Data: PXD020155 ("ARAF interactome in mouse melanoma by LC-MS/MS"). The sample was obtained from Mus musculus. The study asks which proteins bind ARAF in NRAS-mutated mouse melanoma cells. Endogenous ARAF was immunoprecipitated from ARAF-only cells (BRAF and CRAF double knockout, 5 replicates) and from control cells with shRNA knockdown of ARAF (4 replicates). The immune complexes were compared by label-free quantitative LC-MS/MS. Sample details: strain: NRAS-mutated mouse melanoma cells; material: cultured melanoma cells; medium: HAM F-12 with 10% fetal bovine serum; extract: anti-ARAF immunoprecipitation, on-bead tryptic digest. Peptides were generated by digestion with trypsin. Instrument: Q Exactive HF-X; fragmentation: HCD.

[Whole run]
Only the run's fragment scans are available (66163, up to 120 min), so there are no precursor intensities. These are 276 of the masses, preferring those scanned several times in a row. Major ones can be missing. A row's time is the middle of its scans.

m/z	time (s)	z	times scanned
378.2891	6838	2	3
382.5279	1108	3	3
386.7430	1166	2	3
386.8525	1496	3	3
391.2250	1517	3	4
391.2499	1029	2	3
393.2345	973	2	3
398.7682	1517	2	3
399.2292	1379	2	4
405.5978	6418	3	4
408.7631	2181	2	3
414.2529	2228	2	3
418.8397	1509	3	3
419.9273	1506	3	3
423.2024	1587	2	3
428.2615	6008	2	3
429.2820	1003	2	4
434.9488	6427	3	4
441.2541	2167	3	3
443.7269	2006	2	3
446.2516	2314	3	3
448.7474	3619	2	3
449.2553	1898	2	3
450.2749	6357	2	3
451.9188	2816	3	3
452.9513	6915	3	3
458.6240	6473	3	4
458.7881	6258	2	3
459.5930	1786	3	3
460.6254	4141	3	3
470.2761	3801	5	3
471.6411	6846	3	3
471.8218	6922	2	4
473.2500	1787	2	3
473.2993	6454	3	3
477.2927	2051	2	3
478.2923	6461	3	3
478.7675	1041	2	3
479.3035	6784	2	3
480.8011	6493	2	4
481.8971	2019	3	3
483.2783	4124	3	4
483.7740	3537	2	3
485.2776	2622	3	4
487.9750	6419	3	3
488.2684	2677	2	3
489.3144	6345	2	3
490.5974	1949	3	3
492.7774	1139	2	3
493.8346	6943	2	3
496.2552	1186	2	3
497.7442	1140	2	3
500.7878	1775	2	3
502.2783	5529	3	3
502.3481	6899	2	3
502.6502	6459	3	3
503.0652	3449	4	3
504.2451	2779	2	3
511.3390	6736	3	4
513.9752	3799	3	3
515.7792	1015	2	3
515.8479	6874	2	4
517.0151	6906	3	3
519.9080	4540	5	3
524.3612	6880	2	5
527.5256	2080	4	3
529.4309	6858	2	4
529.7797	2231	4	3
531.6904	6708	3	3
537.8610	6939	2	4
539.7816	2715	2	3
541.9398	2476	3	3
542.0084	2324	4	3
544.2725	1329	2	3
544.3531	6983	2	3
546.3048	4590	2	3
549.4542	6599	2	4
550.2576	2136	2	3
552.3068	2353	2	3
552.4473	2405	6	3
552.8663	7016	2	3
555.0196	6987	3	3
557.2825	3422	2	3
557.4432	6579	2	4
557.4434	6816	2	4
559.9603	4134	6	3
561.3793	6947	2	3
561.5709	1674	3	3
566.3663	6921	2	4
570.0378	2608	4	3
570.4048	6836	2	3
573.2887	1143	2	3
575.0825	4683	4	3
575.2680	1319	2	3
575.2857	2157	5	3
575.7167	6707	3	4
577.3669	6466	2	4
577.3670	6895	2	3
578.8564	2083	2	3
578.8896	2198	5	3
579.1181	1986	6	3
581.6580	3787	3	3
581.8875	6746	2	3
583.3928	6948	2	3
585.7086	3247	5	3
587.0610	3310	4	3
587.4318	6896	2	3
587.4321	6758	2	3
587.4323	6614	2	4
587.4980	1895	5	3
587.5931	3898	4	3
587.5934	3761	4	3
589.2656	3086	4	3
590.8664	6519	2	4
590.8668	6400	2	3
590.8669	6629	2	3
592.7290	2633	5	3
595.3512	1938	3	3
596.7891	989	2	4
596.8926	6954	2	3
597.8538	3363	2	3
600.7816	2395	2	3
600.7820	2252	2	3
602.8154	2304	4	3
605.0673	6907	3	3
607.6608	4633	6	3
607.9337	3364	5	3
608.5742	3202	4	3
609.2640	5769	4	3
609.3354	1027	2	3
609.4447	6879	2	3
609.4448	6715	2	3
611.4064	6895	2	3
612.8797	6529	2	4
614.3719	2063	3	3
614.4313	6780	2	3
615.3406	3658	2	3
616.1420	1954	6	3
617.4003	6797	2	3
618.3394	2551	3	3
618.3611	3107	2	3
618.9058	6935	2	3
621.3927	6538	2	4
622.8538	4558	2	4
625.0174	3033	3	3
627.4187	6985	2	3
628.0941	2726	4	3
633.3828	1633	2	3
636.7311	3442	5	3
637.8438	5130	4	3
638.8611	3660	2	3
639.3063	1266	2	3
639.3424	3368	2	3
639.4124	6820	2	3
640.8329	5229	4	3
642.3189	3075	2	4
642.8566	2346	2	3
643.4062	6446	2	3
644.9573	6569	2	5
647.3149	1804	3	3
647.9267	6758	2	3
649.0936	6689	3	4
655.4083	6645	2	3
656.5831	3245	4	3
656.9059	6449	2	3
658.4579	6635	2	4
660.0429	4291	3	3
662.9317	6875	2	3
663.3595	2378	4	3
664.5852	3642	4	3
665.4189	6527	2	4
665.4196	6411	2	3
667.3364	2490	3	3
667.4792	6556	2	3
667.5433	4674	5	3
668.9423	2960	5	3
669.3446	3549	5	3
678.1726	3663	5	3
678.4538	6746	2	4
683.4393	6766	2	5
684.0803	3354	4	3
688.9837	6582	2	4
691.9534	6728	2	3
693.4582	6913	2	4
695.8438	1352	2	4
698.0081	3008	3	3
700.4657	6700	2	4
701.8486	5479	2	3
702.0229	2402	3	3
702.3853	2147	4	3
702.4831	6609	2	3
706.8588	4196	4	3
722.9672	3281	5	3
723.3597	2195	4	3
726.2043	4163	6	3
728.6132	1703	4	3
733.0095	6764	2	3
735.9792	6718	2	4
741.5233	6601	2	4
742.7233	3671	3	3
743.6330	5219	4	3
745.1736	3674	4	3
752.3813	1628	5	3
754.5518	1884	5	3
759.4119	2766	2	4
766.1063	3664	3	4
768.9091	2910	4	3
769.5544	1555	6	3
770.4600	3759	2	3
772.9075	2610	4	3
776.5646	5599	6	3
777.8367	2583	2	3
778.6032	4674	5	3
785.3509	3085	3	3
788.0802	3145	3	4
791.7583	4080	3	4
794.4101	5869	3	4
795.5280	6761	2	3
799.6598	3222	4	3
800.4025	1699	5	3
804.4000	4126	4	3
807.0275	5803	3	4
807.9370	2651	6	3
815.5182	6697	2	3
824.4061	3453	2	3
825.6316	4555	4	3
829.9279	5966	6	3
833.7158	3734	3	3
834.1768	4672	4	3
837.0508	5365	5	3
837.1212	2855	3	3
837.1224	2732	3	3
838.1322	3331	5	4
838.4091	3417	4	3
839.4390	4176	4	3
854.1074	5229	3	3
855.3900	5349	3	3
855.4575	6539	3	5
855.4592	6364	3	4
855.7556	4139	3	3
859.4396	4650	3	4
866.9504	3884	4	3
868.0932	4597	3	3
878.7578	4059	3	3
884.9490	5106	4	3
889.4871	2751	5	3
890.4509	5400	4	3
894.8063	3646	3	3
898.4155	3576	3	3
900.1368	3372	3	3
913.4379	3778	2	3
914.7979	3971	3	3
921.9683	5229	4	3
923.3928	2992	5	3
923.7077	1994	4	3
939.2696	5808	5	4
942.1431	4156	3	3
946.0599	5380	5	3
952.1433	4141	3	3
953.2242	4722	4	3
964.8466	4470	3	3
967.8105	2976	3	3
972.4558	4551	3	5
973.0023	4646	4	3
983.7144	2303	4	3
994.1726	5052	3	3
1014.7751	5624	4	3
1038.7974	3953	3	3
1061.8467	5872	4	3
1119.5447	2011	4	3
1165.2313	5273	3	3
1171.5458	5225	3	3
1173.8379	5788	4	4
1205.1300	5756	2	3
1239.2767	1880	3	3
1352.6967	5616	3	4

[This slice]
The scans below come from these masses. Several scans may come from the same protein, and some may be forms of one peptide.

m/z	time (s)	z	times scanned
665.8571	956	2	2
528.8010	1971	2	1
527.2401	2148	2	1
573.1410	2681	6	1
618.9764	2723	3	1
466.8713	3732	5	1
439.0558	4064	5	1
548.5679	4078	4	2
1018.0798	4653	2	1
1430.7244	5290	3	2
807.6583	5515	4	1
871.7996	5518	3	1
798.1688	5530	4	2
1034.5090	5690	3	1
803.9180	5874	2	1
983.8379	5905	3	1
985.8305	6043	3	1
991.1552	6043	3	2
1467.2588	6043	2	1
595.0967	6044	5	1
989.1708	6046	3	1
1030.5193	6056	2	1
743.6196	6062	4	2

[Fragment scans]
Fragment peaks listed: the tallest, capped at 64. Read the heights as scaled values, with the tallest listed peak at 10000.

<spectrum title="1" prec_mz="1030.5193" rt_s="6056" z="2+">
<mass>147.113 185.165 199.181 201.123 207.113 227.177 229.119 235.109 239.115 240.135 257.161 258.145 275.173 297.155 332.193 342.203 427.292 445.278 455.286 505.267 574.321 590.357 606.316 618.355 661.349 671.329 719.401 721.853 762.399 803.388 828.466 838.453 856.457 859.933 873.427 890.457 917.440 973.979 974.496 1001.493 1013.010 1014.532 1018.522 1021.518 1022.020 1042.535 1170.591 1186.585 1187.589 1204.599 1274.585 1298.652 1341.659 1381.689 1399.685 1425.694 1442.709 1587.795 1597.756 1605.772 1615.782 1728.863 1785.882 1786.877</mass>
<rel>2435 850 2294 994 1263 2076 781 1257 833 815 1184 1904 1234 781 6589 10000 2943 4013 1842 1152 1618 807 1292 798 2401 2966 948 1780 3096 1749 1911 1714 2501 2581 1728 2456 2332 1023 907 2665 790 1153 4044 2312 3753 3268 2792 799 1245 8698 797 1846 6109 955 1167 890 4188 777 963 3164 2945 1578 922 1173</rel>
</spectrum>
Proposed sequence: LLDIYTHWQQTSELGQK
Assignment confidence: 90%
From: Treacle protein (Tcof1, O08784)
Labelled peaks: 342.203 (b3), 1204.599 (y10), 332.193 (y3), 1341.659 (y11), 1442.709 (y12), 1018.522 (y9), 445.278 (y4), 1022.020 (parent-NH3 2+), 1042.535 (b8), 1605.772 (y13), 762.399 (y7), 671.329 (y11 2+), 1615.782 (b13), 427.292 (a4), 1170.591 (b9), 1001.493 (y9-NH3), 859.933 (y14 2+), 856.457 (b7), 890.457 (y8), 147.113 (y1), 661.349 (y6), 917.440 (y15 2+), 1021.518 (parent-H2O 2+), 199.181 (a2), 227.177 (b2), 828.466 (a7), 258.145 (y2-NH3), 1298.652 (b10), 455.286 (b4), 721.853 (y12 2+), 803.388 (y13 2+), 873.427 (y8-NH3), 838.453 (b7-H2O), 574.321 (y5), 1728.863 (b14), 275.173 (y2), 257.161 (y2-H2O), 1786.877 (b15 13C), 1399.685 (b11), 505.267 (LDIY internal), 973.979 (y16 2+), 201.123 (LD-CO internal), 1597.756 (b13-H2O), 1381.689 (b11-H2O), 719.401 (b6), 1785.882 (b15), 1425.694 (y12-NH3), 239.115 (TH internal), 590.357 (a5), 1186.585 (y10-H2O), 618.355 (b5), 229.119 (LD internal)

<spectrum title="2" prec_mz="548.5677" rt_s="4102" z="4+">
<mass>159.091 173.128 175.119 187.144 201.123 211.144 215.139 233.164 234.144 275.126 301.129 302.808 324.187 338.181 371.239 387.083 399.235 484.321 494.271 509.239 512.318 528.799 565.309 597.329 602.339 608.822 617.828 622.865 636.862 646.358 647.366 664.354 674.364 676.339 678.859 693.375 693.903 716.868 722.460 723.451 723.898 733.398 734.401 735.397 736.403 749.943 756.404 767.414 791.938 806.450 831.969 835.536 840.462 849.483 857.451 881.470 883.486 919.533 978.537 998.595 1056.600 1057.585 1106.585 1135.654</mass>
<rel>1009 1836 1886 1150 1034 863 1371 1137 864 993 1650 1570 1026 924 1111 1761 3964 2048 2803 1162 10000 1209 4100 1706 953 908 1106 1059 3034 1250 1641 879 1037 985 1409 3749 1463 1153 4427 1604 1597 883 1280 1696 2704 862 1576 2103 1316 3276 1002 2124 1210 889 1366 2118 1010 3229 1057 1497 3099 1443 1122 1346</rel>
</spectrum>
Proposed sequence: RELLPLIYHHLLQAGYVR
Assignment confidence: 99%
From: Treacle protein (Tcof1, O08784)
Labelled peaks: 512.318 (b4), 722.460 (b6), 565.309 (y5), 399.235 (b3), 693.375 (y6), 806.450 (y7), 919.533 (y8), 1056.600 (y9), 636.862 (b10 2+), 494.271 (y4), 835.536 (b7), 484.321 (a4), 175.119 (y1), 597.329 (y10 2+), 735.397 (y12 2+), 301.129 (YH internal), 998.595 (b8), 678.859 (y11 2+), 1135.654 (b9), 791.938 (y13 2+), 840.462 (y14 2+), 528.799 (y9 2+), 371.239 (a3), 831.969 (y14-NH3 2+), 275.126 (HH internal), 676.339 (y6-NH3), 849.483 (b14 2+), 211.144 (LP internal), 749.943 (b12 2+)

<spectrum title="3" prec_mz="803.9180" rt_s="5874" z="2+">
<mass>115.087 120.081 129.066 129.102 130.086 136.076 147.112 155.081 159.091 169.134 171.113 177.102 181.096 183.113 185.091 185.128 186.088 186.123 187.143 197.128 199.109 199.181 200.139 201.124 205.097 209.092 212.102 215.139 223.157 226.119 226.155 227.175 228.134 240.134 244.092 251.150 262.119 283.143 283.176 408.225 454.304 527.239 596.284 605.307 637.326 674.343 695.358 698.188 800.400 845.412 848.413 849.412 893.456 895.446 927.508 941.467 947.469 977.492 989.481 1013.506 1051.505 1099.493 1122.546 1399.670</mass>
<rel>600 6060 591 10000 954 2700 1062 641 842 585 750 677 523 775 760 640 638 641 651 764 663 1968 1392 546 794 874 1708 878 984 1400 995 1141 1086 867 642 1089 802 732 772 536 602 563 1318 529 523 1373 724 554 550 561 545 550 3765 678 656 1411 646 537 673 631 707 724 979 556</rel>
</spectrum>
Proposed sequence: not identified

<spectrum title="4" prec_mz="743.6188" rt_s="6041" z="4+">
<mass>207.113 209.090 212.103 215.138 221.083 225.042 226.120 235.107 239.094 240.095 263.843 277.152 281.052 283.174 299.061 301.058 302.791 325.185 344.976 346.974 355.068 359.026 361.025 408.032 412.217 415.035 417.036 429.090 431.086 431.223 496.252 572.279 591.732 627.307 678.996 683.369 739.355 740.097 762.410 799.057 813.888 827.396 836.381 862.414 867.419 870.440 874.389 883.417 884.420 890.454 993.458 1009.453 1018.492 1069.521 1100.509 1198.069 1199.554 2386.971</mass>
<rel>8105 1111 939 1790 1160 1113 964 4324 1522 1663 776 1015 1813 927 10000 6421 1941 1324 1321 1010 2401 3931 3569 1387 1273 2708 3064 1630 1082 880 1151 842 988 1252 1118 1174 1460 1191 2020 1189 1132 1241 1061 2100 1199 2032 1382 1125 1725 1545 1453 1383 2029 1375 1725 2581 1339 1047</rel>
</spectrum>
Proposed sequence: SFLTQPVTLLDIYTHWQQTSELGQK with a calcium ion in place of two protons (+37.947 Da); the site is not settled
Assignment confidence: 40%
From: Treacle protein (Tcof1, O08784), if the peptide is right
Labelled peaks: 207.113 (a2), 235.107 (b2), 1198.069 (y20 2+), 762.410 (y7), 884.420 (b15 2+), 890.454 (y8), 739.355 (parent-NH3 4+), 1199.554 (b20 2+), 325.185 (QPV internal), 799.057 (y20 3+), 431.223 (b4-H2O)

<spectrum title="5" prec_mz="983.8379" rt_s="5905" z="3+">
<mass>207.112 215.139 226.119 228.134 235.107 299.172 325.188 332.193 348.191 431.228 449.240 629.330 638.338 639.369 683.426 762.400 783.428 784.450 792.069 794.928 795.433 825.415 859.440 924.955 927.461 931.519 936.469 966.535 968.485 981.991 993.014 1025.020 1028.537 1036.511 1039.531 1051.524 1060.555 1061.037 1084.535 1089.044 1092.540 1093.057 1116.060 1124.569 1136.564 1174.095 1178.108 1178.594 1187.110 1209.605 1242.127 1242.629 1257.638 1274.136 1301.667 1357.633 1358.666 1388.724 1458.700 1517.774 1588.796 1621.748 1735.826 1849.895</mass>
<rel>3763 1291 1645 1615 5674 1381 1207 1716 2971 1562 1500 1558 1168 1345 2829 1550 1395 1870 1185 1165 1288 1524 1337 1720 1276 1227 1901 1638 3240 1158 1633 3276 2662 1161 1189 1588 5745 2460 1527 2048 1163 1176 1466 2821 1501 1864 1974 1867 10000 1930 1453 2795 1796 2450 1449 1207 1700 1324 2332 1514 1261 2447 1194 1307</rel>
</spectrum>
Proposed sequence: SFLTQPVTLLDIYTHW(ox)QQTSELGQK
Assignment confidence: 60%
Also possible: SFLTQPVTLLDIYTH(ox)WQQTSELGQK [15%]
Too few site-determining ions to place the modification firmly.
From: Treacle protein (Tcof1, O08784), if the peptide is right
Labelled peaks (best match): 1187.110 (y20 2+), 235.107 (b2), 207.112 (a2), 348.191 (b3), 1242.629 (y21-NH3 2+), 1621.748 (y13), 1458.700 (y12), 1089.044 (y18 2+), 1178.108 (y20-H2O 2+), 1178.594 (y20-NH3 2+), 332.193 (y3), 431.228 (b4-H2O), 762.400 (y7), 1136.564 (b19-NH3 2+), 449.240 (b4), 1242.127 (y21-H2O 2+), 1301.667 (y22 2+), 299.172 (LGQ internal), 639.369 (PVTLLD internal), 1849.895 (y15), 325.188 (QPV internal), 1357.633 (y11), 981.991 (y16 2+)

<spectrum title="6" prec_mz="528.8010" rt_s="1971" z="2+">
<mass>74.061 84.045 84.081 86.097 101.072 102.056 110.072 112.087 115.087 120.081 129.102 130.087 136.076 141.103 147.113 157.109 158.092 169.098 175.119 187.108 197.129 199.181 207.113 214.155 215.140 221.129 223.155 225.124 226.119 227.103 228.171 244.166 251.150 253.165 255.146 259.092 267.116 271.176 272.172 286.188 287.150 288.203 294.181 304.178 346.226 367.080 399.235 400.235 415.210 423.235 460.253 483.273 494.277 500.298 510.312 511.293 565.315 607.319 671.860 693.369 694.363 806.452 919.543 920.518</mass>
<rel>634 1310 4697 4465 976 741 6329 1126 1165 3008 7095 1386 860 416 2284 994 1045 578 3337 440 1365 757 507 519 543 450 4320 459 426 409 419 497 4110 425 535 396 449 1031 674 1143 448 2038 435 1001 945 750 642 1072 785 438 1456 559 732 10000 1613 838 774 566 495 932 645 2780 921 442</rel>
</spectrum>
Against scan 2, this peptide measures about 1134.65 Da lighter. The peaks in common include scan 2's y1, y4, y5, y6, y7 and y8.
Proposed sequence: HLLQAGYVR
Assignment confidence: 99%
From: Treacle protein (Tcof1, O08784)
Labelled peaks: 110.072 (H immonium), 86.097 (L/I immonium), 223.155 (a2), 251.150 (b2), 175.119 (y1), 806.452 (y7), 84.045 (Q-NH3 immonium), 112.087 (R-NH3 immonium), 158.092 (y1-NH3), 157.109 (y1-H2O), 101.072 (Q immonium), 346.226 (b3-H2O), 693.369 (y6), 919.543 (y8), 136.076 (Y immonium), 565.315 (y5), 494.277 (y4)

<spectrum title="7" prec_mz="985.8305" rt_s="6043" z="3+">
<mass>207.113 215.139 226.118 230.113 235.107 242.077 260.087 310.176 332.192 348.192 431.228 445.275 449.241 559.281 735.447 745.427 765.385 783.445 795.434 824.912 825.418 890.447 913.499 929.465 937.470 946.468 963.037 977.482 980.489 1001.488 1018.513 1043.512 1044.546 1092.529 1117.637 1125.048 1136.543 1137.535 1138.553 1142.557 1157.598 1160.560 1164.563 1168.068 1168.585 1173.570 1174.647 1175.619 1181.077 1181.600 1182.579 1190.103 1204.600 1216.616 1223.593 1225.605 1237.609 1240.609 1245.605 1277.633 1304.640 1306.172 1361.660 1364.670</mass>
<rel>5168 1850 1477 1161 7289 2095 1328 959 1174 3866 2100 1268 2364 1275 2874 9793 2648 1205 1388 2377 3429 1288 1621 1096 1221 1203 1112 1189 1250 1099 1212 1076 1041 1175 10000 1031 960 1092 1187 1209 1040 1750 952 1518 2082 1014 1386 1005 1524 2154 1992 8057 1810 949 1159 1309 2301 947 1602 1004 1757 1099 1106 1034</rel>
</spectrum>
Proposed sequence: SFLTQPVTLLDIYTHWQQTSELGQK + a sodium ion in place of a proton (+21.982 Da) (site open)
Assignment confidence: 40%
From: Treacle protein (Tcof1, O08784), if the peptide is right
Labelled peaks: 1190.103 (y20 2+), 235.107 (b2), 207.113 (a2), 348.192 (b3), 449.241 (b4), 1181.600 (y20-NH3 2+), 431.228 (b4-H2O), 1182.579 (b20-H2O 2+), 1204.600 (y10), 1304.640 (y22 2+), 1245.605 (y21-NH3 2+), 1181.077 (y20-H2O 2+), 890.447 (y8), 559.281 (b5-H2O), 445.275 (y4), 1018.513 (y9), 332.192 (y3), 1001.488 (y9-NH3)

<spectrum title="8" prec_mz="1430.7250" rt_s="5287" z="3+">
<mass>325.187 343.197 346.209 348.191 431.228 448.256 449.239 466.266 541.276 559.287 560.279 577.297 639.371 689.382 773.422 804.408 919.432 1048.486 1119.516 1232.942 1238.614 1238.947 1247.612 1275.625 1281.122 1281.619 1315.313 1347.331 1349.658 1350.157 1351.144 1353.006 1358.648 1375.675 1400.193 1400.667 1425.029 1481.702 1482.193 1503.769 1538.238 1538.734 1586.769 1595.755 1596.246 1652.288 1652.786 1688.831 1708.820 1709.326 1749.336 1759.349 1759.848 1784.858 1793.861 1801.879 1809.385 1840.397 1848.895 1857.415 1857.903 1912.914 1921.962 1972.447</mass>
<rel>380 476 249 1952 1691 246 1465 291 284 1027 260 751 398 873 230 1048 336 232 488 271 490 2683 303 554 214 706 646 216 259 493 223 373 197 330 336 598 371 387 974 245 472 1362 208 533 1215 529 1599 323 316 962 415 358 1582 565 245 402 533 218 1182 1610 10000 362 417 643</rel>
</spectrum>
Proposed sequence: SFLTQPVTLLDIYTHWQQTSELGQKQKAEDDETLQAK
Assignment confidence: 99%
From: Treacle protein (Tcof1, O08784)
Labelled peaks: 348.191 (b3), 431.228 (b4-H2O), 1857.415 (y32 2+), 1652.786 (y28 2+ 13C), 449.239 (b4), 1538.734 (y26 2+ 13C), 1596.246 (y27 2+ 13C), 1848.895 (y32-NH3 2+), 804.408 (y7), 559.287 (b5-H2O), 1482.193 (y25 2+ 13C), 1709.326 (y29 2+ 13C), 689.382 (y6), 577.297 (b5), 1595.755 (y27 2+), 1652.288 (y28 2+), 1350.157 (y23 2+ 13C), 1119.516 (y10), 343.197 (LTQ internal), 1538.238 (y26 2+), 639.371 (PVTLLD internal), 1481.702 (y25 2+), 325.187 (QPV internal), 1425.029 (parent-NH3 3+), 1759.349 (y30 2+), 919.432 (y8), 1400.193 (y24 2+), 1375.675 (y12), 1688.831 (y15), 1708.820 (y29 2+), 1247.612 (y11), 560.279 (b5-NH3), 1349.658 (y23 2+), 346.209 (y3), 1503.769 (y13), 1048.486 (y9), 773.422 (b7), 1281.122 (y22 2+), 1586.769 (y27-H2O 2+), 1358.648 (y12-NH3)

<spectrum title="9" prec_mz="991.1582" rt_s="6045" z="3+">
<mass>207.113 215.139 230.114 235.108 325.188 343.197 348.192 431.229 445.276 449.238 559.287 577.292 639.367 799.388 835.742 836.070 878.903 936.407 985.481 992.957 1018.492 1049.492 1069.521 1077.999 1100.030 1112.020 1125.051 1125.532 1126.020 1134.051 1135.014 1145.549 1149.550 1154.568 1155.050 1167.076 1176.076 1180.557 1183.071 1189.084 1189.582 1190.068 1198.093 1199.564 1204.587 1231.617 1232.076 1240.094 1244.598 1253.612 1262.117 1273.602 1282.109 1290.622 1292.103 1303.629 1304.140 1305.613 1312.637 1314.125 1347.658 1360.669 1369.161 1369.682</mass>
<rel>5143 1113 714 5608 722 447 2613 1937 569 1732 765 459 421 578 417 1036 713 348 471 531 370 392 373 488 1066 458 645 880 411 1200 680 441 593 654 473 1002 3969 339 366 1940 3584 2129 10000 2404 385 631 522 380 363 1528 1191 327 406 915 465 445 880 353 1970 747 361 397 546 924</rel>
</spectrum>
Compared with scan 1, this peptide measures about 911.43 Da heavier. The peaks in common include scan 1's y4 and y10. Moved by the same mass: scan 1's b3 to 1253.612 (b11 here).
Proposed sequence: SFLTQPVTLLDIYTHWQQTSELGQK with a potassium ion in place of a proton (+37.956 Da) (unlocalised)
Assignment confidence: 90%
From: Treacle protein (Tcof1, O08784)
Labelled peaks: 1198.093 (y20 2+), 235.108 (b2), 207.113 (a2), 1189.582 (y20-NH3 2+), 348.192 (b3), 1199.564 (b20 2+), 1312.637 (y22 2+), 1189.084 (y20-H2O 2+), 431.229 (b4-H2O), 449.238 (b4), 1253.612 (b11), 1262.117 (y21 2+), 215.139 (LT internal), 1100.030 (y18 2+), 1304.140 (y22-NH3 2+), 559.287 (b5-H2O), 325.188 (QPV internal), 230.114 (TQ internal), 1149.550 (y19 2+), 445.276 (y4), 1369.161 (y23 2+), 992.957 (y16 2+), 985.481 (parent-NH3 3+), 577.292 (b5), 343.197 (LTQ internal), 1303.629 (y22-H2O 2+), 1360.669 (y23-NH3 2+), 1049.492 (y17 2+), 1204.587 (y10), 936.407 (y15 2+)

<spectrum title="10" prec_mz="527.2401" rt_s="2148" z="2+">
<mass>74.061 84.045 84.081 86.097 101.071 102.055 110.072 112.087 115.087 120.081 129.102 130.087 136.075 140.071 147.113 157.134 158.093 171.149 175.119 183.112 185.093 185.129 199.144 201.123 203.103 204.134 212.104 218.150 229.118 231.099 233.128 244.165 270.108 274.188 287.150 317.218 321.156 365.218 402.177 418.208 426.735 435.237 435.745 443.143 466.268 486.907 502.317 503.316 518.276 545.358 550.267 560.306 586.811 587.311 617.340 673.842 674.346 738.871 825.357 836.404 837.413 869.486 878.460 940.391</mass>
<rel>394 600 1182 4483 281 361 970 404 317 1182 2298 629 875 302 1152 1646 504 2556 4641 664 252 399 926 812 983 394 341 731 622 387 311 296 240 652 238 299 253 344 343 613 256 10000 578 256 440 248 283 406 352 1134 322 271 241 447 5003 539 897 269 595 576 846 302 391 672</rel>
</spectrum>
Proposed sequence: LDDDETFAK
Assignment confidence: 99%
From: Supervillin (Svil, Q8K4L3)
Labelled peaks: 86.097 (L/I immonium), 129.102 (y1-H2O), 120.081 (F immonium), 84.081 (K-NH3 immonium), 147.113 (y1), 201.123 (a2), 218.150 (y2), 940.391 (y8), 130.087 (y1-NH3), 229.118 (b2), 84.045 (E-H2O immonium), 825.357 (y7), 466.268 (y4), 74.061 (T immonium), 102.055 (E immonium), 365.218 (y3)

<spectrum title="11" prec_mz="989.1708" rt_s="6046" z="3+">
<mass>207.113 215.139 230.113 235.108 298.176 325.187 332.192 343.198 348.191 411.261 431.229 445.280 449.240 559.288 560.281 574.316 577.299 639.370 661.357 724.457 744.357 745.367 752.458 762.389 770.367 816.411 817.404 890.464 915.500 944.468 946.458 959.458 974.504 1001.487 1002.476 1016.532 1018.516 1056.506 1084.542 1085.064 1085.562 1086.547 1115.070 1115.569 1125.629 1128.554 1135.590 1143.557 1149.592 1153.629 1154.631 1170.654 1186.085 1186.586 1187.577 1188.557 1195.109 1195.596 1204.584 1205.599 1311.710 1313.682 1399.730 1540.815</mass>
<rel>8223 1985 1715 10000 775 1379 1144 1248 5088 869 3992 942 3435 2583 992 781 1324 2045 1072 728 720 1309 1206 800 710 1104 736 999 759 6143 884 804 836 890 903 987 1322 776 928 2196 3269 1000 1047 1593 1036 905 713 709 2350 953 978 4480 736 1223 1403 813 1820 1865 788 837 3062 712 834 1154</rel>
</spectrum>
Proposed sequence: no confident match

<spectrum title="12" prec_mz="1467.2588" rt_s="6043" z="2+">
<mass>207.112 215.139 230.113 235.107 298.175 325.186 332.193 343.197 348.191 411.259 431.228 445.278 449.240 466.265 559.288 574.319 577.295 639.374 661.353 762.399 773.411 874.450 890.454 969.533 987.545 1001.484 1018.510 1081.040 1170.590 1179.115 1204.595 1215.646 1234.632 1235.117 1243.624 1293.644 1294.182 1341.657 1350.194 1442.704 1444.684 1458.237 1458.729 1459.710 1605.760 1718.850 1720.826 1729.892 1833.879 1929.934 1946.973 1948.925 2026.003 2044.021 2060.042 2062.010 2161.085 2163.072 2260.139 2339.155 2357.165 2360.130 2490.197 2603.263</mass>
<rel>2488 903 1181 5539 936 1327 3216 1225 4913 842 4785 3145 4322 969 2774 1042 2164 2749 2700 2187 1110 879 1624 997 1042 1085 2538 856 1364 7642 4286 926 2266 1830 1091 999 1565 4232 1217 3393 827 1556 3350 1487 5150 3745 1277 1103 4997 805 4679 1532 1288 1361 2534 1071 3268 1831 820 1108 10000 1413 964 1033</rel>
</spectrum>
Compared with scan 9, this peptide measures about 37.95 Da lighter. Shared peaks include scan 9's b2, b3, b4, b5, y4 and y10. Shifted by that mass, divided by the ion's charge: scan 9's b11 to 1215.646, y18 2+ to 1081.040, y20 2+ to 1179.115, y22 2+ to 1293.644, y23 2+ to 1350.194.
Proposed sequence: SFLTQPVTLLDIYTHWQQTSELGQK
Assignment confidence: 99%
From: Treacle protein (Tcof1, O08784)
Labelled peaks: 1179.115 (y20 2+), 235.107 (b2), 1605.760 (y13), 1833.879 (y15), 348.191 (b3), 431.228 (b4-H2O), 1946.973 (y16), 449.240 (b4), 1204.595 (y10), 1341.657 (y11), 1718.850 (y14), 1442.704 (y12), 1458.729 (parent-NH3 2+), 2161.085 (y18), 332.193 (y3), 445.278 (y4), 559.288 (b5-H2O), 661.353 (y6), 1018.510 (y9), 2060.042 (y17), 207.112 (a2), 1234.632 (y21-NH3 2+), 762.399 (y7), 577.295 (b5), 890.454 (y8), 1458.237 (parent-H2O 2+), 1170.590 (y20-NH3 2+), 2044.021 (b17), 325.186 (QPV internal), 2026.003 (b17-H2O), 343.197 (LTQ internal), 1350.194 (y23 2+), 230.113 (TQ internal), 773.411 (b7), 1729.892 (b15), 1001.484 (y9-NH3), 987.545 (b9), 574.319 (y5), 1293.644 (y22 2+), 969.533 (b9-H2O), 298.175 (PVT internal), 1215.646 (b11), 215.139 (LT internal), 874.450 (b8), 1081.040 (y18 2+), 411.259 (PVTL internal), 2260.139 (y19), 1929.934 (y16-NH3)

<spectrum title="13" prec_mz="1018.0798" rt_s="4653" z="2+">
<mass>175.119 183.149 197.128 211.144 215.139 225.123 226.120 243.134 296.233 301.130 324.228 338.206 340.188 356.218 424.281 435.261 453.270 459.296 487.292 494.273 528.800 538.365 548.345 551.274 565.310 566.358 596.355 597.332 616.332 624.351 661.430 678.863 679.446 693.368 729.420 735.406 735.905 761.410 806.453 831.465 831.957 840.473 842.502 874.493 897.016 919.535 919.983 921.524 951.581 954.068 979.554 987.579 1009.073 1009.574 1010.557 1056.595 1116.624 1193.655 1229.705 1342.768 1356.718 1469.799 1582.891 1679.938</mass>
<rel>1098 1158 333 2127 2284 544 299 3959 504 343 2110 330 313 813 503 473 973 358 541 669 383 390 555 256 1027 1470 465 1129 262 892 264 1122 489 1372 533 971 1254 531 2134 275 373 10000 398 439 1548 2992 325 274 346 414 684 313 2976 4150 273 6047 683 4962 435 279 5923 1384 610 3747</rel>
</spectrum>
Compared with scan 2, the neutral mass is about 156.10 Da lighter. Recurring here: scan 2's y7, y8, y9, y9 2+, y10 2+, y11 2+, y12 2+ and y14 2+. Moved by the same mass: scan 2's b3 to 243.134 (b2 here), b4 to 356.218 (b3 here), b6 to 566.358 (b5 here), b8 to 842.502 (b7 here), b9 to 979.554 (b8 here).
Proposed sequence: ELLPLIYHHLLQAGYVR
Assignment confidence: 99%
From: Treacle protein (Tcof1, O08784)
Labelled peaks: 840.473 (y14 2+), 1056.595 (y9), 1356.718 (y11), 1193.655 (y10), 1009.574 (parent-NH3 2+), 243.134 (b2), 1679.938 (y14), 919.535 (y8), 1009.073 (parent-H2O 2+), 215.139 (a2), 806.453 (y7), 211.144 (LP internal), 324.228 (LLP internal), 897.016 (y15 2+), 566.358 (b5), 1469.799 (y12), 693.368 (y6), 735.905 (y12 2+ 13C), 183.149 (LP-CO internal), 597.332 (y10 2+), 678.863 (y11 2+), 175.119 (y1), 565.310 (y5), 453.270 (b4), 735.406 (y12 2+), 624.351 (PLIYH internal), 356.218 (b3), 979.554 (b8), 1116.624 (b9), 494.273 (y4), 1582.891 (y13), 548.345 (b5-H2O), 225.123 (b2-H2O), 487.292 (PLIY internal), 761.410 (PLIYHH internal), 435.261 (b4-H2O), 1229.705 (b10), 842.502 (b7), 528.800 (y9 2+), 831.957 (y14-NH3 2+), 301.130 (YH internal), 338.206 (b3-H2O), 661.430 (b6-H2O), 551.274 (IYHH internal)

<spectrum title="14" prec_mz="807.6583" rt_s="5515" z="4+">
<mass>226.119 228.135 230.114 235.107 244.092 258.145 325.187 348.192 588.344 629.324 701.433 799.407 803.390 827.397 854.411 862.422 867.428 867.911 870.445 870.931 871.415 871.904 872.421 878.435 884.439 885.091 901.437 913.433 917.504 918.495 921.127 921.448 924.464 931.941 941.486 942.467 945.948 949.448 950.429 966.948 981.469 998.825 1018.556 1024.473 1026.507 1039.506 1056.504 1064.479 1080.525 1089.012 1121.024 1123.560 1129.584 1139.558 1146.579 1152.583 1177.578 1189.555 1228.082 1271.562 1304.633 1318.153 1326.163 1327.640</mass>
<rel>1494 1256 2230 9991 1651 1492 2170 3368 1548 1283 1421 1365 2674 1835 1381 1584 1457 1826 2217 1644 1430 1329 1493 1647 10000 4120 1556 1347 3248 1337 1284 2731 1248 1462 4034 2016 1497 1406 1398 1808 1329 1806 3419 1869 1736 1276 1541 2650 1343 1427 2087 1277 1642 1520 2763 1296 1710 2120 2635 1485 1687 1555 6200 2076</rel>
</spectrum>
Relative to scan 9, this peptide measures about 256.15 Da heavier. Shared peaks include that scan's b2 and b3. Moved by the same mass, divided by the ion's charge: that scan's y4 to 701.433 (y6 here), y17 2+ to 1177.578 (y19 2+ here), y20 2+ to 1326.163 (y22 2+ here).
Proposed sequence: SFLTQPVTLLDIYTHWQQTSELGQKQK + a potassium ion in place of a proton (+37.956 Da) (site open)
Assignment confidence: 90%
From: Treacle protein (Tcof1, O08784)
Labelled peaks: 884.439 (b15 2+), 235.107 (b2), 1326.163 (y22 2+), 1018.556 (y9), 348.192 (b3), 917.504 (y8), 230.114 (TQ internal), 325.187 (QPV internal), 1177.578 (y19 2+), 1129.584 (y10-NH3), 588.344 (y5), 226.119 (QP internal), 258.145 (y2-NH3), 701.433 (y6), 799.407 (y13 2+), 629.324 (y11-NH3 2+)

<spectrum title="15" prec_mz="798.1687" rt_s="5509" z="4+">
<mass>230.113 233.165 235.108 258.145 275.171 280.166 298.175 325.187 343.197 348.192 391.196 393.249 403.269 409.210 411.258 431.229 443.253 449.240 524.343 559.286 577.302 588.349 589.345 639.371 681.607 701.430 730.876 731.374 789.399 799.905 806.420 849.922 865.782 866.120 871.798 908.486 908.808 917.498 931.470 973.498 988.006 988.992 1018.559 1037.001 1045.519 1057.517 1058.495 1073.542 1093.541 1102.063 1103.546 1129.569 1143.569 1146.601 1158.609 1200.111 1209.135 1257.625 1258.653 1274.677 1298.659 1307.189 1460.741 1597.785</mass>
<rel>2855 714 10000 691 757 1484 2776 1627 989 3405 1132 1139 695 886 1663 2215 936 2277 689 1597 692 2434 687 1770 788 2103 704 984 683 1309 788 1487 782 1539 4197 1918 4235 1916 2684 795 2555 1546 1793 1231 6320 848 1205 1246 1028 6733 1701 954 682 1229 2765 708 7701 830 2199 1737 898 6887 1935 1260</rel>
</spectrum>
Compared with scan 14, the neutral mass is about 37.96 Da lighter. Shared peaks include scan 14's b2, b3, y5, y6, y8 and y9. Shifted by that mass, divided by the ion's charge: that scan's y19 2+ to 1158.609, y22 2+ to 1307.189.
Proposed sequence: SFLTQPVTLLDIYTHWQQTSELGQKQK
Assignment confidence: 99%
From: Treacle protein (Tcof1, O08784)
Labelled peaks: 235.108 (b2), 1209.135 (y20 2+), 1307.189 (y22 2+), 1102.063 (y18 2+), 1045.519 (y17 2+), 871.798 (y22 3+), 348.192 (b3), 230.113 (TQ internal), 298.175 (PVT internal), 1158.609 (y19 2+), 931.470 (y15 2+), 988.006 (y16 2+), 588.349 (y5), 449.240 (b4), 431.229 (b4-H2O), 1258.653 (y21 2+), 701.430 (y6), 1460.741 (y12), 917.498 (y8), 1018.559 (y9), 639.371 (PVTLLD internal), 1274.677 (y11), 411.258 (PVTL internal), 325.187 (QPV internal), 559.286 (b5-H2O), 849.922 (y14 2+), 280.166 (PVT-H2O internal), 1597.785 (y13), 1037.001 (y17-NH3 2+), 1146.601 (y10), 1093.541 (y18-NH3 2+), 343.197 (LTQ internal), 731.374 (y12 2+ 13C), 1129.569 (y10-NH3), 443.253 (TLLD internal), 1298.659 (y22-NH3 2+), 1257.625 (y11-NH3), 806.420 (y20 3+), 275.171 (y2), 1200.111 (y20-H2O 2+), 730.876 (y12 2+), 403.269 (y3), 577.302 (b5), 258.145 (y2-NH3), 524.343 (PVTLL internal)

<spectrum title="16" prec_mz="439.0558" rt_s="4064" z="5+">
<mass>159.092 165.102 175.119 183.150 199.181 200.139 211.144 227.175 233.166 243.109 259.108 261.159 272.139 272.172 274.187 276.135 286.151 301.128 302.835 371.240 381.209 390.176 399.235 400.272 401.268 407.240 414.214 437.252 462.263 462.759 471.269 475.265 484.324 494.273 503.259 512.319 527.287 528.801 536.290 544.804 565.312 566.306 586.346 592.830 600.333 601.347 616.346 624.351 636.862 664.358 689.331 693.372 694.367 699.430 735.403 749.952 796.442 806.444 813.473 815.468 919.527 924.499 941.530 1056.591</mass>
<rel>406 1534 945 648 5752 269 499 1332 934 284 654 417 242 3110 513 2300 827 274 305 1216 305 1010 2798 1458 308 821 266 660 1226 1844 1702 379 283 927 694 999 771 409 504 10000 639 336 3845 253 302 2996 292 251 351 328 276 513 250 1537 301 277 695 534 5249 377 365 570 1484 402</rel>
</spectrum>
Same neutral mass as scan 2, in a different charge state. Recurring here: that scan's y4, y5, y6, y7, y8, y9, y9 2+ and y12 2+.
Proposed sequence: RELLPLIYHHLLQAGYVR
Assignment confidence: 99%
From: Treacle protein (Tcof1, O08784)
Labelled peaks: 399.235 (b3), 371.240 (a3), 512.319 (b4), 175.119 (y1), 494.273 (y4), 286.151 (b2), 437.252 (y3), 565.312 (y5), 806.444 (y7), 274.187 (y2), 693.372 (y6), 528.801 (y9 2+), 1056.591 (y9), 919.527 (y8), 636.862 (b10 2+), 735.403 (y12 2+), 484.324 (a4), 749.952 (b12 2+)
Further peaks fit a co-eluting peptide: LLFQNLWKPR (3+, m/z 438.93): 227.175 (b2), 272.172 (y2), 586.346 (y4), 616.346 (b5), 699.430 (y5), 813.473 (y6), 941.530 (y7)

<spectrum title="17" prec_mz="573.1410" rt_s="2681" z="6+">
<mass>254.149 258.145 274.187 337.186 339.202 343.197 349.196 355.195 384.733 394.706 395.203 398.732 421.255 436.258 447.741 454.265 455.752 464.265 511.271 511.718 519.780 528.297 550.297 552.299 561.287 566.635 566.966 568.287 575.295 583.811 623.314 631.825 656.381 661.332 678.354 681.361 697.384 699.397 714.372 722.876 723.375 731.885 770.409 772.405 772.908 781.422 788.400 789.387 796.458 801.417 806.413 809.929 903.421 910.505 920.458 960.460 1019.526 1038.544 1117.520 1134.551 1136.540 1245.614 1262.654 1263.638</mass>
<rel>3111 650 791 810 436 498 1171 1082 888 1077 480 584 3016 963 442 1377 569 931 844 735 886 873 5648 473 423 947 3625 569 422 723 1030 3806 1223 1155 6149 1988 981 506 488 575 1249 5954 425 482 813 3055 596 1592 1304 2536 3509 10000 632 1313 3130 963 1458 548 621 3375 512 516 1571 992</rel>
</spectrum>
Proposed sequence: no confident match
Several fragments fit a peptide of similar m/z: PGVTVKDVNQQEFVR (3+, m/z 572.64): 254.149 (b3), 274.187 (y2), 355.195 (b4), 421.255 (y3), 454.265 (b5), 550.297 (y4), 678.354 (y5), 697.384 (b7), 796.458 (b8), 806.413 (y6), 910.505 (b9), 920.458 (y7), 1019.526 (y8), 1134.551 (y9), 1262.654 (y10)

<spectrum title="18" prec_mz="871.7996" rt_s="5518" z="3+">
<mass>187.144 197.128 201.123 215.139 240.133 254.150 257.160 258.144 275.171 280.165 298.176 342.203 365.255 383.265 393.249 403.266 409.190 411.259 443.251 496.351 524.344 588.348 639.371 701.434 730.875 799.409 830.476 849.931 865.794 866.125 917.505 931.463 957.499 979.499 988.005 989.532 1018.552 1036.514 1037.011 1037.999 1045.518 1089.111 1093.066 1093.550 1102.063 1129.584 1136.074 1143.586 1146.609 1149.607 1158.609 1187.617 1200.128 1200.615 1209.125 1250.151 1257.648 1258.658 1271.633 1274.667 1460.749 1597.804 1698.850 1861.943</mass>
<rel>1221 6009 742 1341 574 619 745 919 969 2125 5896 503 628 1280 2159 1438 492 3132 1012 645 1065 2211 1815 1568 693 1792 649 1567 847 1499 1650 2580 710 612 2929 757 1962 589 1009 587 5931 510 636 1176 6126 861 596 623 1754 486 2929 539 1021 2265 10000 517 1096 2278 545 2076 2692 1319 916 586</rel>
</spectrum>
Relative to scan 15, the neutral mass is about 576.27 Da lighter. Shared peaks include scan 15's y14 2+, y15 2+, y16 2+, y17 2+, y18 2+, y19 2+, y20 2+ and y21 2+.
Proposed sequence: PVTLLDIYTHWQQTSELGQKQK
Assignment confidence: 90%
From: Treacle protein (Tcof1, O08784)
Labelled peaks: 1209.125 (y20 2+), 1102.063 (y18 2+), 197.128 (b2), 1045.518 (y17 2+), 298.176 (b3), 411.259 (b4), 988.005 (y16 2+), 1158.609 (y19 2+), 1460.749 (y12), 931.463 (y15 2+), 1258.658 (y21 2+), 1200.615 (y20-NH3 2+), 588.348 (y5), 393.249 (b4-H2O), 280.165 (b3-H2O), 1274.667 (y11), 1018.552 (y9), 639.371 (b6), 799.409 (y13 2+), 1146.609 (y10), 917.505 (y8), 701.434 (y6), 849.931 (y14 2+), 866.125 (parent-NH3 3+), 403.266 (y3), 215.139 (TL internal), 1597.804 (y13), 383.265 (a4), 187.144 (TL-CO internal), 1093.550 (y18-NH3 2+), 1257.648 (y11-NH3), 524.344 (b5), 1200.128 (y20-H2O 2+), 443.251 (TLLD internal), 1037.011 (y17-NH3 2+), 275.171 (y2), 258.144 (y2-NH3), 1698.850 (y14), 1129.584 (y10-NH3), 865.794 (parent-H2O 3+), 257.160 (y2-H2O), 201.123 (VT internal), 730.875 (y12 2+), 830.476 (y7), 496.351 (a5), 979.499 (y16-NH3 2+), 1036.514 (y17-H2O 2+), 1250.151 (y21-NH3 2+), 342.203 (LLD internal), 1149.607 (y19-H2O 2+)

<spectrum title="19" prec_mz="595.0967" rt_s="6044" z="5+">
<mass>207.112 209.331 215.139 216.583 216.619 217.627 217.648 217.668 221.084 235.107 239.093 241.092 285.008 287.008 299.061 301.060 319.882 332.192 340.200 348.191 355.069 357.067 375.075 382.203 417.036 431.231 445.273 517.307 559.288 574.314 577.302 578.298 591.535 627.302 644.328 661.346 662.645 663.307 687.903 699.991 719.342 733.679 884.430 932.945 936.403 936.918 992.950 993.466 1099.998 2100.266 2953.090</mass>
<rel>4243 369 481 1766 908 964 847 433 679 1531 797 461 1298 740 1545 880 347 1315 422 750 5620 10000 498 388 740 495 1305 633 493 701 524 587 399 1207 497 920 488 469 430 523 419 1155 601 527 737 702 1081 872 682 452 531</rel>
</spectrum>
Against scan 12, the neutral mass is about 37.94 Da heavier. The peaks in common include scan 12's b2, b3, b5, y3, y4, y5 and y6. Moved by the same mass, divided by the ion's charge: scan 12's y18 2+ to 1099.998.
Proposed sequence: SFLTQPVTLLDIYTHWQQTSELGQK + a calcium ion in place of two protons (+37.947 Da) (site open)
Assignment confidence: 90%
From: Treacle protein (Tcof1, O08784)
Labelled peaks: 207.112 (a2), 235.107 (b2), 332.192 (y3), 445.273 (y4), 733.679 (y18 3+), 992.950 (y16 2+), 661.346 (y6), 348.191 (b3), 936.403 (y15 2+), 574.314 (y5), 1099.998 (y18 2+), 884.430 (b15 2+), 577.302 (b5), 699.991 (y17 3+), 644.328 (y6-NH3), 431.231 (b4-H2O), 559.288 (b5-H2O)

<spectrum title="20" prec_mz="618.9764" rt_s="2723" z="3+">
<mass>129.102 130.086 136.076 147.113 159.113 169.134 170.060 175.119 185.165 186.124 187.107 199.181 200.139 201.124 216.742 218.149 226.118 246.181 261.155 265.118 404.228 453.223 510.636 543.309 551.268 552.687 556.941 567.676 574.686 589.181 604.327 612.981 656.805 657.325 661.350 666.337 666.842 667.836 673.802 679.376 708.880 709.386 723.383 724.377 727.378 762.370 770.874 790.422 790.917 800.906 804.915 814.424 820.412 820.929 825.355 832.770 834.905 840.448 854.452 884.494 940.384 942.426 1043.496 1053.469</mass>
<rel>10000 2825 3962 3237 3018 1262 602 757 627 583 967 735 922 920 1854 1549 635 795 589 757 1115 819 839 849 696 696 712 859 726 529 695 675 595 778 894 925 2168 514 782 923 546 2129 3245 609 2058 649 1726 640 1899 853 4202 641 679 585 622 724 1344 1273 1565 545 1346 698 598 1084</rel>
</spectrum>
Against scan 10, this peptide measures about 801.44 Da heavier. Recurring here: that scan's y1, y2, y7 and y8.
Proposed sequence: SVKEVMKLDDDETFAK
Assignment confidence: 99%
From: Supervillin (Svil, Q8K4L3)
Labelled peaks: 129.102 (y1-H2O), 147.113 (y1), 159.113 (a2), 130.086 (y1-NH3), 770.874 (y13 2+), 218.149 (y2), 940.384 (y8), 834.905 (y14 2+), 1053.469 (y9), 187.107 (b2), 200.139 (y2-H2O), 201.124 (y2-NH3), 543.309 (b5), 657.325 (b6-NH3), 556.941 (y14 3+), 612.981 (parent-H2O 3+), 825.355 (y7), 656.805 (y11 2+)

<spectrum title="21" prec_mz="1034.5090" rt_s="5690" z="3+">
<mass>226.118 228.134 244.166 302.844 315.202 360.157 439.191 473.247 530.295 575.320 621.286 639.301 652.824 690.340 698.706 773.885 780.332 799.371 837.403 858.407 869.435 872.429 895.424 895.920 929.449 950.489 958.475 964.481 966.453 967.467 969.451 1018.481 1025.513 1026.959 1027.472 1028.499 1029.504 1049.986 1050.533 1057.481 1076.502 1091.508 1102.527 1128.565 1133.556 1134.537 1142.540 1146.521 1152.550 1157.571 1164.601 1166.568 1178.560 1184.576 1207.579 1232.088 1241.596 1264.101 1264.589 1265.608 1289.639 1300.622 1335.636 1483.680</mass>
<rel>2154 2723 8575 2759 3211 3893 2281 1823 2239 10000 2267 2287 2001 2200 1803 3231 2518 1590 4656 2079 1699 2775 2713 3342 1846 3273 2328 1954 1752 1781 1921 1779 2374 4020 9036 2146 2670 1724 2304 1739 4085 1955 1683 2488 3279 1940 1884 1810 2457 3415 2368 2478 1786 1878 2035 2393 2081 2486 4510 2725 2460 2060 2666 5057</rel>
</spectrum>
Proposed sequence: SVDHSIPRSPVELEEDFDVIFDPYAPK
Assignment confidence: 99%
From: Supervillin (Svil, Q8K4L3)
Labelled peaks: 575.320 (y5), 244.166 (y2), 837.403 (y7), 1076.502 (b19 2+), 1026.959 (b18 2+), 895.920 (b16 2+), 950.489 (y8), 773.885 (b14 2+), 315.202 (y3), 1264.101 (b22 2+), 1232.088 (y21 2+), 1164.601 (y10), 639.301 (b6), 439.191 (b4), 621.286 (b6-H2O), 690.340 (y6), 1028.499 (parent-H2O 3+), 652.824 (b12 2+), 969.451 (b17 2+), 1018.481 (b18-NH3 2+)

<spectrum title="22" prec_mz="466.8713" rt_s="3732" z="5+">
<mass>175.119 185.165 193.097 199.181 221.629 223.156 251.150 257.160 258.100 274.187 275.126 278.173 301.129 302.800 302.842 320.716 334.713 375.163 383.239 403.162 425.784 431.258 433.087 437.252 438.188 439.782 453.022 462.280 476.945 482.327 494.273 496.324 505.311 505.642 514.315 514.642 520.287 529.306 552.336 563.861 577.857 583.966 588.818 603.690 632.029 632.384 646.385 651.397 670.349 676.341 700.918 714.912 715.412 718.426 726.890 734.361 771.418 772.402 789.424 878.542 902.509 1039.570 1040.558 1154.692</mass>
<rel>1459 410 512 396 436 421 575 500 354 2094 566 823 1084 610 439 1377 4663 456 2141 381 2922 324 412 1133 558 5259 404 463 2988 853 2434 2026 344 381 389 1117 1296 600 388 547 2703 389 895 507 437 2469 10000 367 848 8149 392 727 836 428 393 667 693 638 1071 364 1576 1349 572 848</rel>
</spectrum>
Compared with scan 16, the neutral mass is about 139.08 Da heavier. Shared peaks include scan 16's y1, y2, y3 and y4.
Proposed sequence: RRELLPLIYHHLLQ(-nh3)AGYVR
Assignment confidence: 75%
From: Treacle protein (Tcof1, O08784), if the peptide is right
Labelled peaks: 646.385 (b10 2+), 676.341 (y6), 439.782 (b7 2+), 334.713 (b5 2+), 476.945 (b11 3+), 577.857 (b9 2+), 494.273 (y4), 383.239 (b6 2+), 274.187 (y2), 496.324 (b8 2+), 902.509 (y8), 175.119 (y1), 1039.570 (y9), 520.287 (y9 2+), 437.252 (y3), 514.642 (b12 3+), 301.129 (YH internal), 789.424 (y7), 588.818 (y10 2+), 670.349 (y11 2+), 1154.692 (b9), 715.412 (b11 2+ 13C), 278.173 (b4 2+), 714.912 (b11 2+), 772.402 (y7-NH3), 251.150 (HL internal), 275.126 (HH internal), 438.188 (YHH internal), 257.160 (y2-NH3), 632.029 (b16 3+), 221.629 (b3 2+), 223.156 (HL-CO internal), 726.890 (y12 2+), 552.336 (b13 3+), 403.162 (Q(-nh3)AGY internal), 651.397 (b5-NH3), 431.258 (b10 3+)

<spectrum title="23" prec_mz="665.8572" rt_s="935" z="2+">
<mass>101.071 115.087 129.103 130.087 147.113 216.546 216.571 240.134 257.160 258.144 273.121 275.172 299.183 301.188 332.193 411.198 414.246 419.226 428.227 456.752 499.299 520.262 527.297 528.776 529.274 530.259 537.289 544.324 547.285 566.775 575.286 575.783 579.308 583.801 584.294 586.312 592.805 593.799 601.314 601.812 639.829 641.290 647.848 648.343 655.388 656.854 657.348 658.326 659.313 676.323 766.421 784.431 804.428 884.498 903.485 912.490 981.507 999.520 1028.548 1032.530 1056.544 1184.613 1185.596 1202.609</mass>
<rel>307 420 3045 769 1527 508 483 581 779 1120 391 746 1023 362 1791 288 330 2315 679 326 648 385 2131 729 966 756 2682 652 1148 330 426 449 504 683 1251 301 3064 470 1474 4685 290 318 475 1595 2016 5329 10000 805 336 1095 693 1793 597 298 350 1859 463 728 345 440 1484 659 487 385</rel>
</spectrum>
Proposed sequence: AAREVKEQSGQK
Assignment confidence: 99%
From: Treacle protein (Tcof1, O08784)
Labelled peaks: 657.348 (parent-NH3 2+), 656.854 (parent-H2O 2+), 592.805 (b11 2+), 129.103 (y1-H2O), 419.226 (y4), 527.297 (b5), 655.388 (b6), 912.490 (b8), 784.431 (b7), 332.193 (y3), 147.113 (y1), 1056.544 (b10), 584.294 (b11-NH3 2+), 547.285 (y5), 258.144 (y2-NH3), 676.323 (y6), 299.183 (b3), 529.274 (y5-H2O), 257.160 (y2-H2O), 130.087 (y1-NH3), 530.259 (y5-NH3), 275.172 (y2), 528.776 (b10 2+), 999.520 (b9), 766.421 (b7-H2O), 583.801 (b11-H2O 2+), 428.227 (b4), 1184.613 (b11), 499.299 (a5), 804.428 (y7), 981.507 (b9-H2O), 1032.530 (y9), 115.087 (a2), 273.121 (QSG internal), 520.262 (b10-NH3 2+), 903.485 (y8), 1028.548 (a10), 456.752 (b8 2+), 101.071 (Q immonium), 586.312 (y10-NH3 2+), 884.498 (a8), 411.198 (b4-NH3)

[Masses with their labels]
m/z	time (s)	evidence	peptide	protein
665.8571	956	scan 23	AAREVKEQSGQK	Tcof1
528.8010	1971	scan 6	HLLQAGYVR	Tcof1
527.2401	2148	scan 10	LDDDETFAK	Svil
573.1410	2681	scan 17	unassigned	-
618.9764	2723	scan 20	SVKEVMKLDDDETFAK	Svil
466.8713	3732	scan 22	RRELLPLIYHHLLQ(-nh3)AGYVR (uncertain)	Tcof1, if the peptide is right
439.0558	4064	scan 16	RELLPLIYHHLLQAGYVR	Tcof1
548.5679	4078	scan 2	RELLPLIYHHLLQAGYVR	Tcof1
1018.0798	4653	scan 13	ELLPLIYHHLLQAGYVR	Tcof1
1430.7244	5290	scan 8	SFLTQPVTLLDIYTHWQQTSELGQKQKAEDDETLQAK	Tcof1
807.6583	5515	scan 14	SFLTQPVTLLDIYTHWQQTSELGQKQK, carrying a potassium ion in place of a proton (+37.956 Da) at an undetermined site	Tcof1
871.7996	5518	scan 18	PVTLLDIYTHWQQTSELGQKQK	Tcof1
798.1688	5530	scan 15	SFLTQPVTLLDIYTHWQQTSELGQKQK	Tcof1
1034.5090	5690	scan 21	SVDHSIPRSPVELEEDFDVIFDPYAPK	Svil
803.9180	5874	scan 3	unassigned	-
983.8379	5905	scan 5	SFLTQPVTLLDIYTHW(ox)QQTSELGQK (uncertain)	Tcof1, if the peptide is right
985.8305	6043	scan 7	SFLTQPVTLLDIYTHWQQTSELGQK with a sodium ion in place of a proton (+21.982 Da) (unlocalised) (only a guess)	Tcof1, if the peptide is right
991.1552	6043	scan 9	SFLTQPVTLLDIYTHWQQTSELGQK, carrying a potassium ion in place of a proton (+37.956 Da) at an undetermined site	Tcof1
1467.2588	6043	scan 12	SFLTQPVTLLDIYTHWQQTSELGQK	Tcof1
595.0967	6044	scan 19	SFLTQPVTLLDIYTHWQQTSELGQK with a calcium ion in place of two protons (+37.947 Da); the site is not settled	Tcof1
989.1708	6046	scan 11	unassigned	-
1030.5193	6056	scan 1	LLDIYTHWQQTSELGQK	Tcof1
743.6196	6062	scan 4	SFLTQPVTLLDIYTHWQQTSELGQK and a calcium ion in place of two protons (+37.947 Da), position not fixed by the fragments (only a guess)	Tcof1, if the peptide is right

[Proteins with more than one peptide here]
- Scans 1, 2, 6, 8, 9, 12, 13, 14, 15, 16, 18, 19 and 23: 9 peptides of Treacle protein (Tcof1, O08784). These scans cover residues 8-74 of its 1320 residues. Scans 4, 5, 7 and 22 may belong here too.
- Scans 10, 20 and 21: 3 peptides of Supervillin (Svil, Q8K4L3). These scans cover residues 1251-1266 and 1270-1296 of its 2170 residues.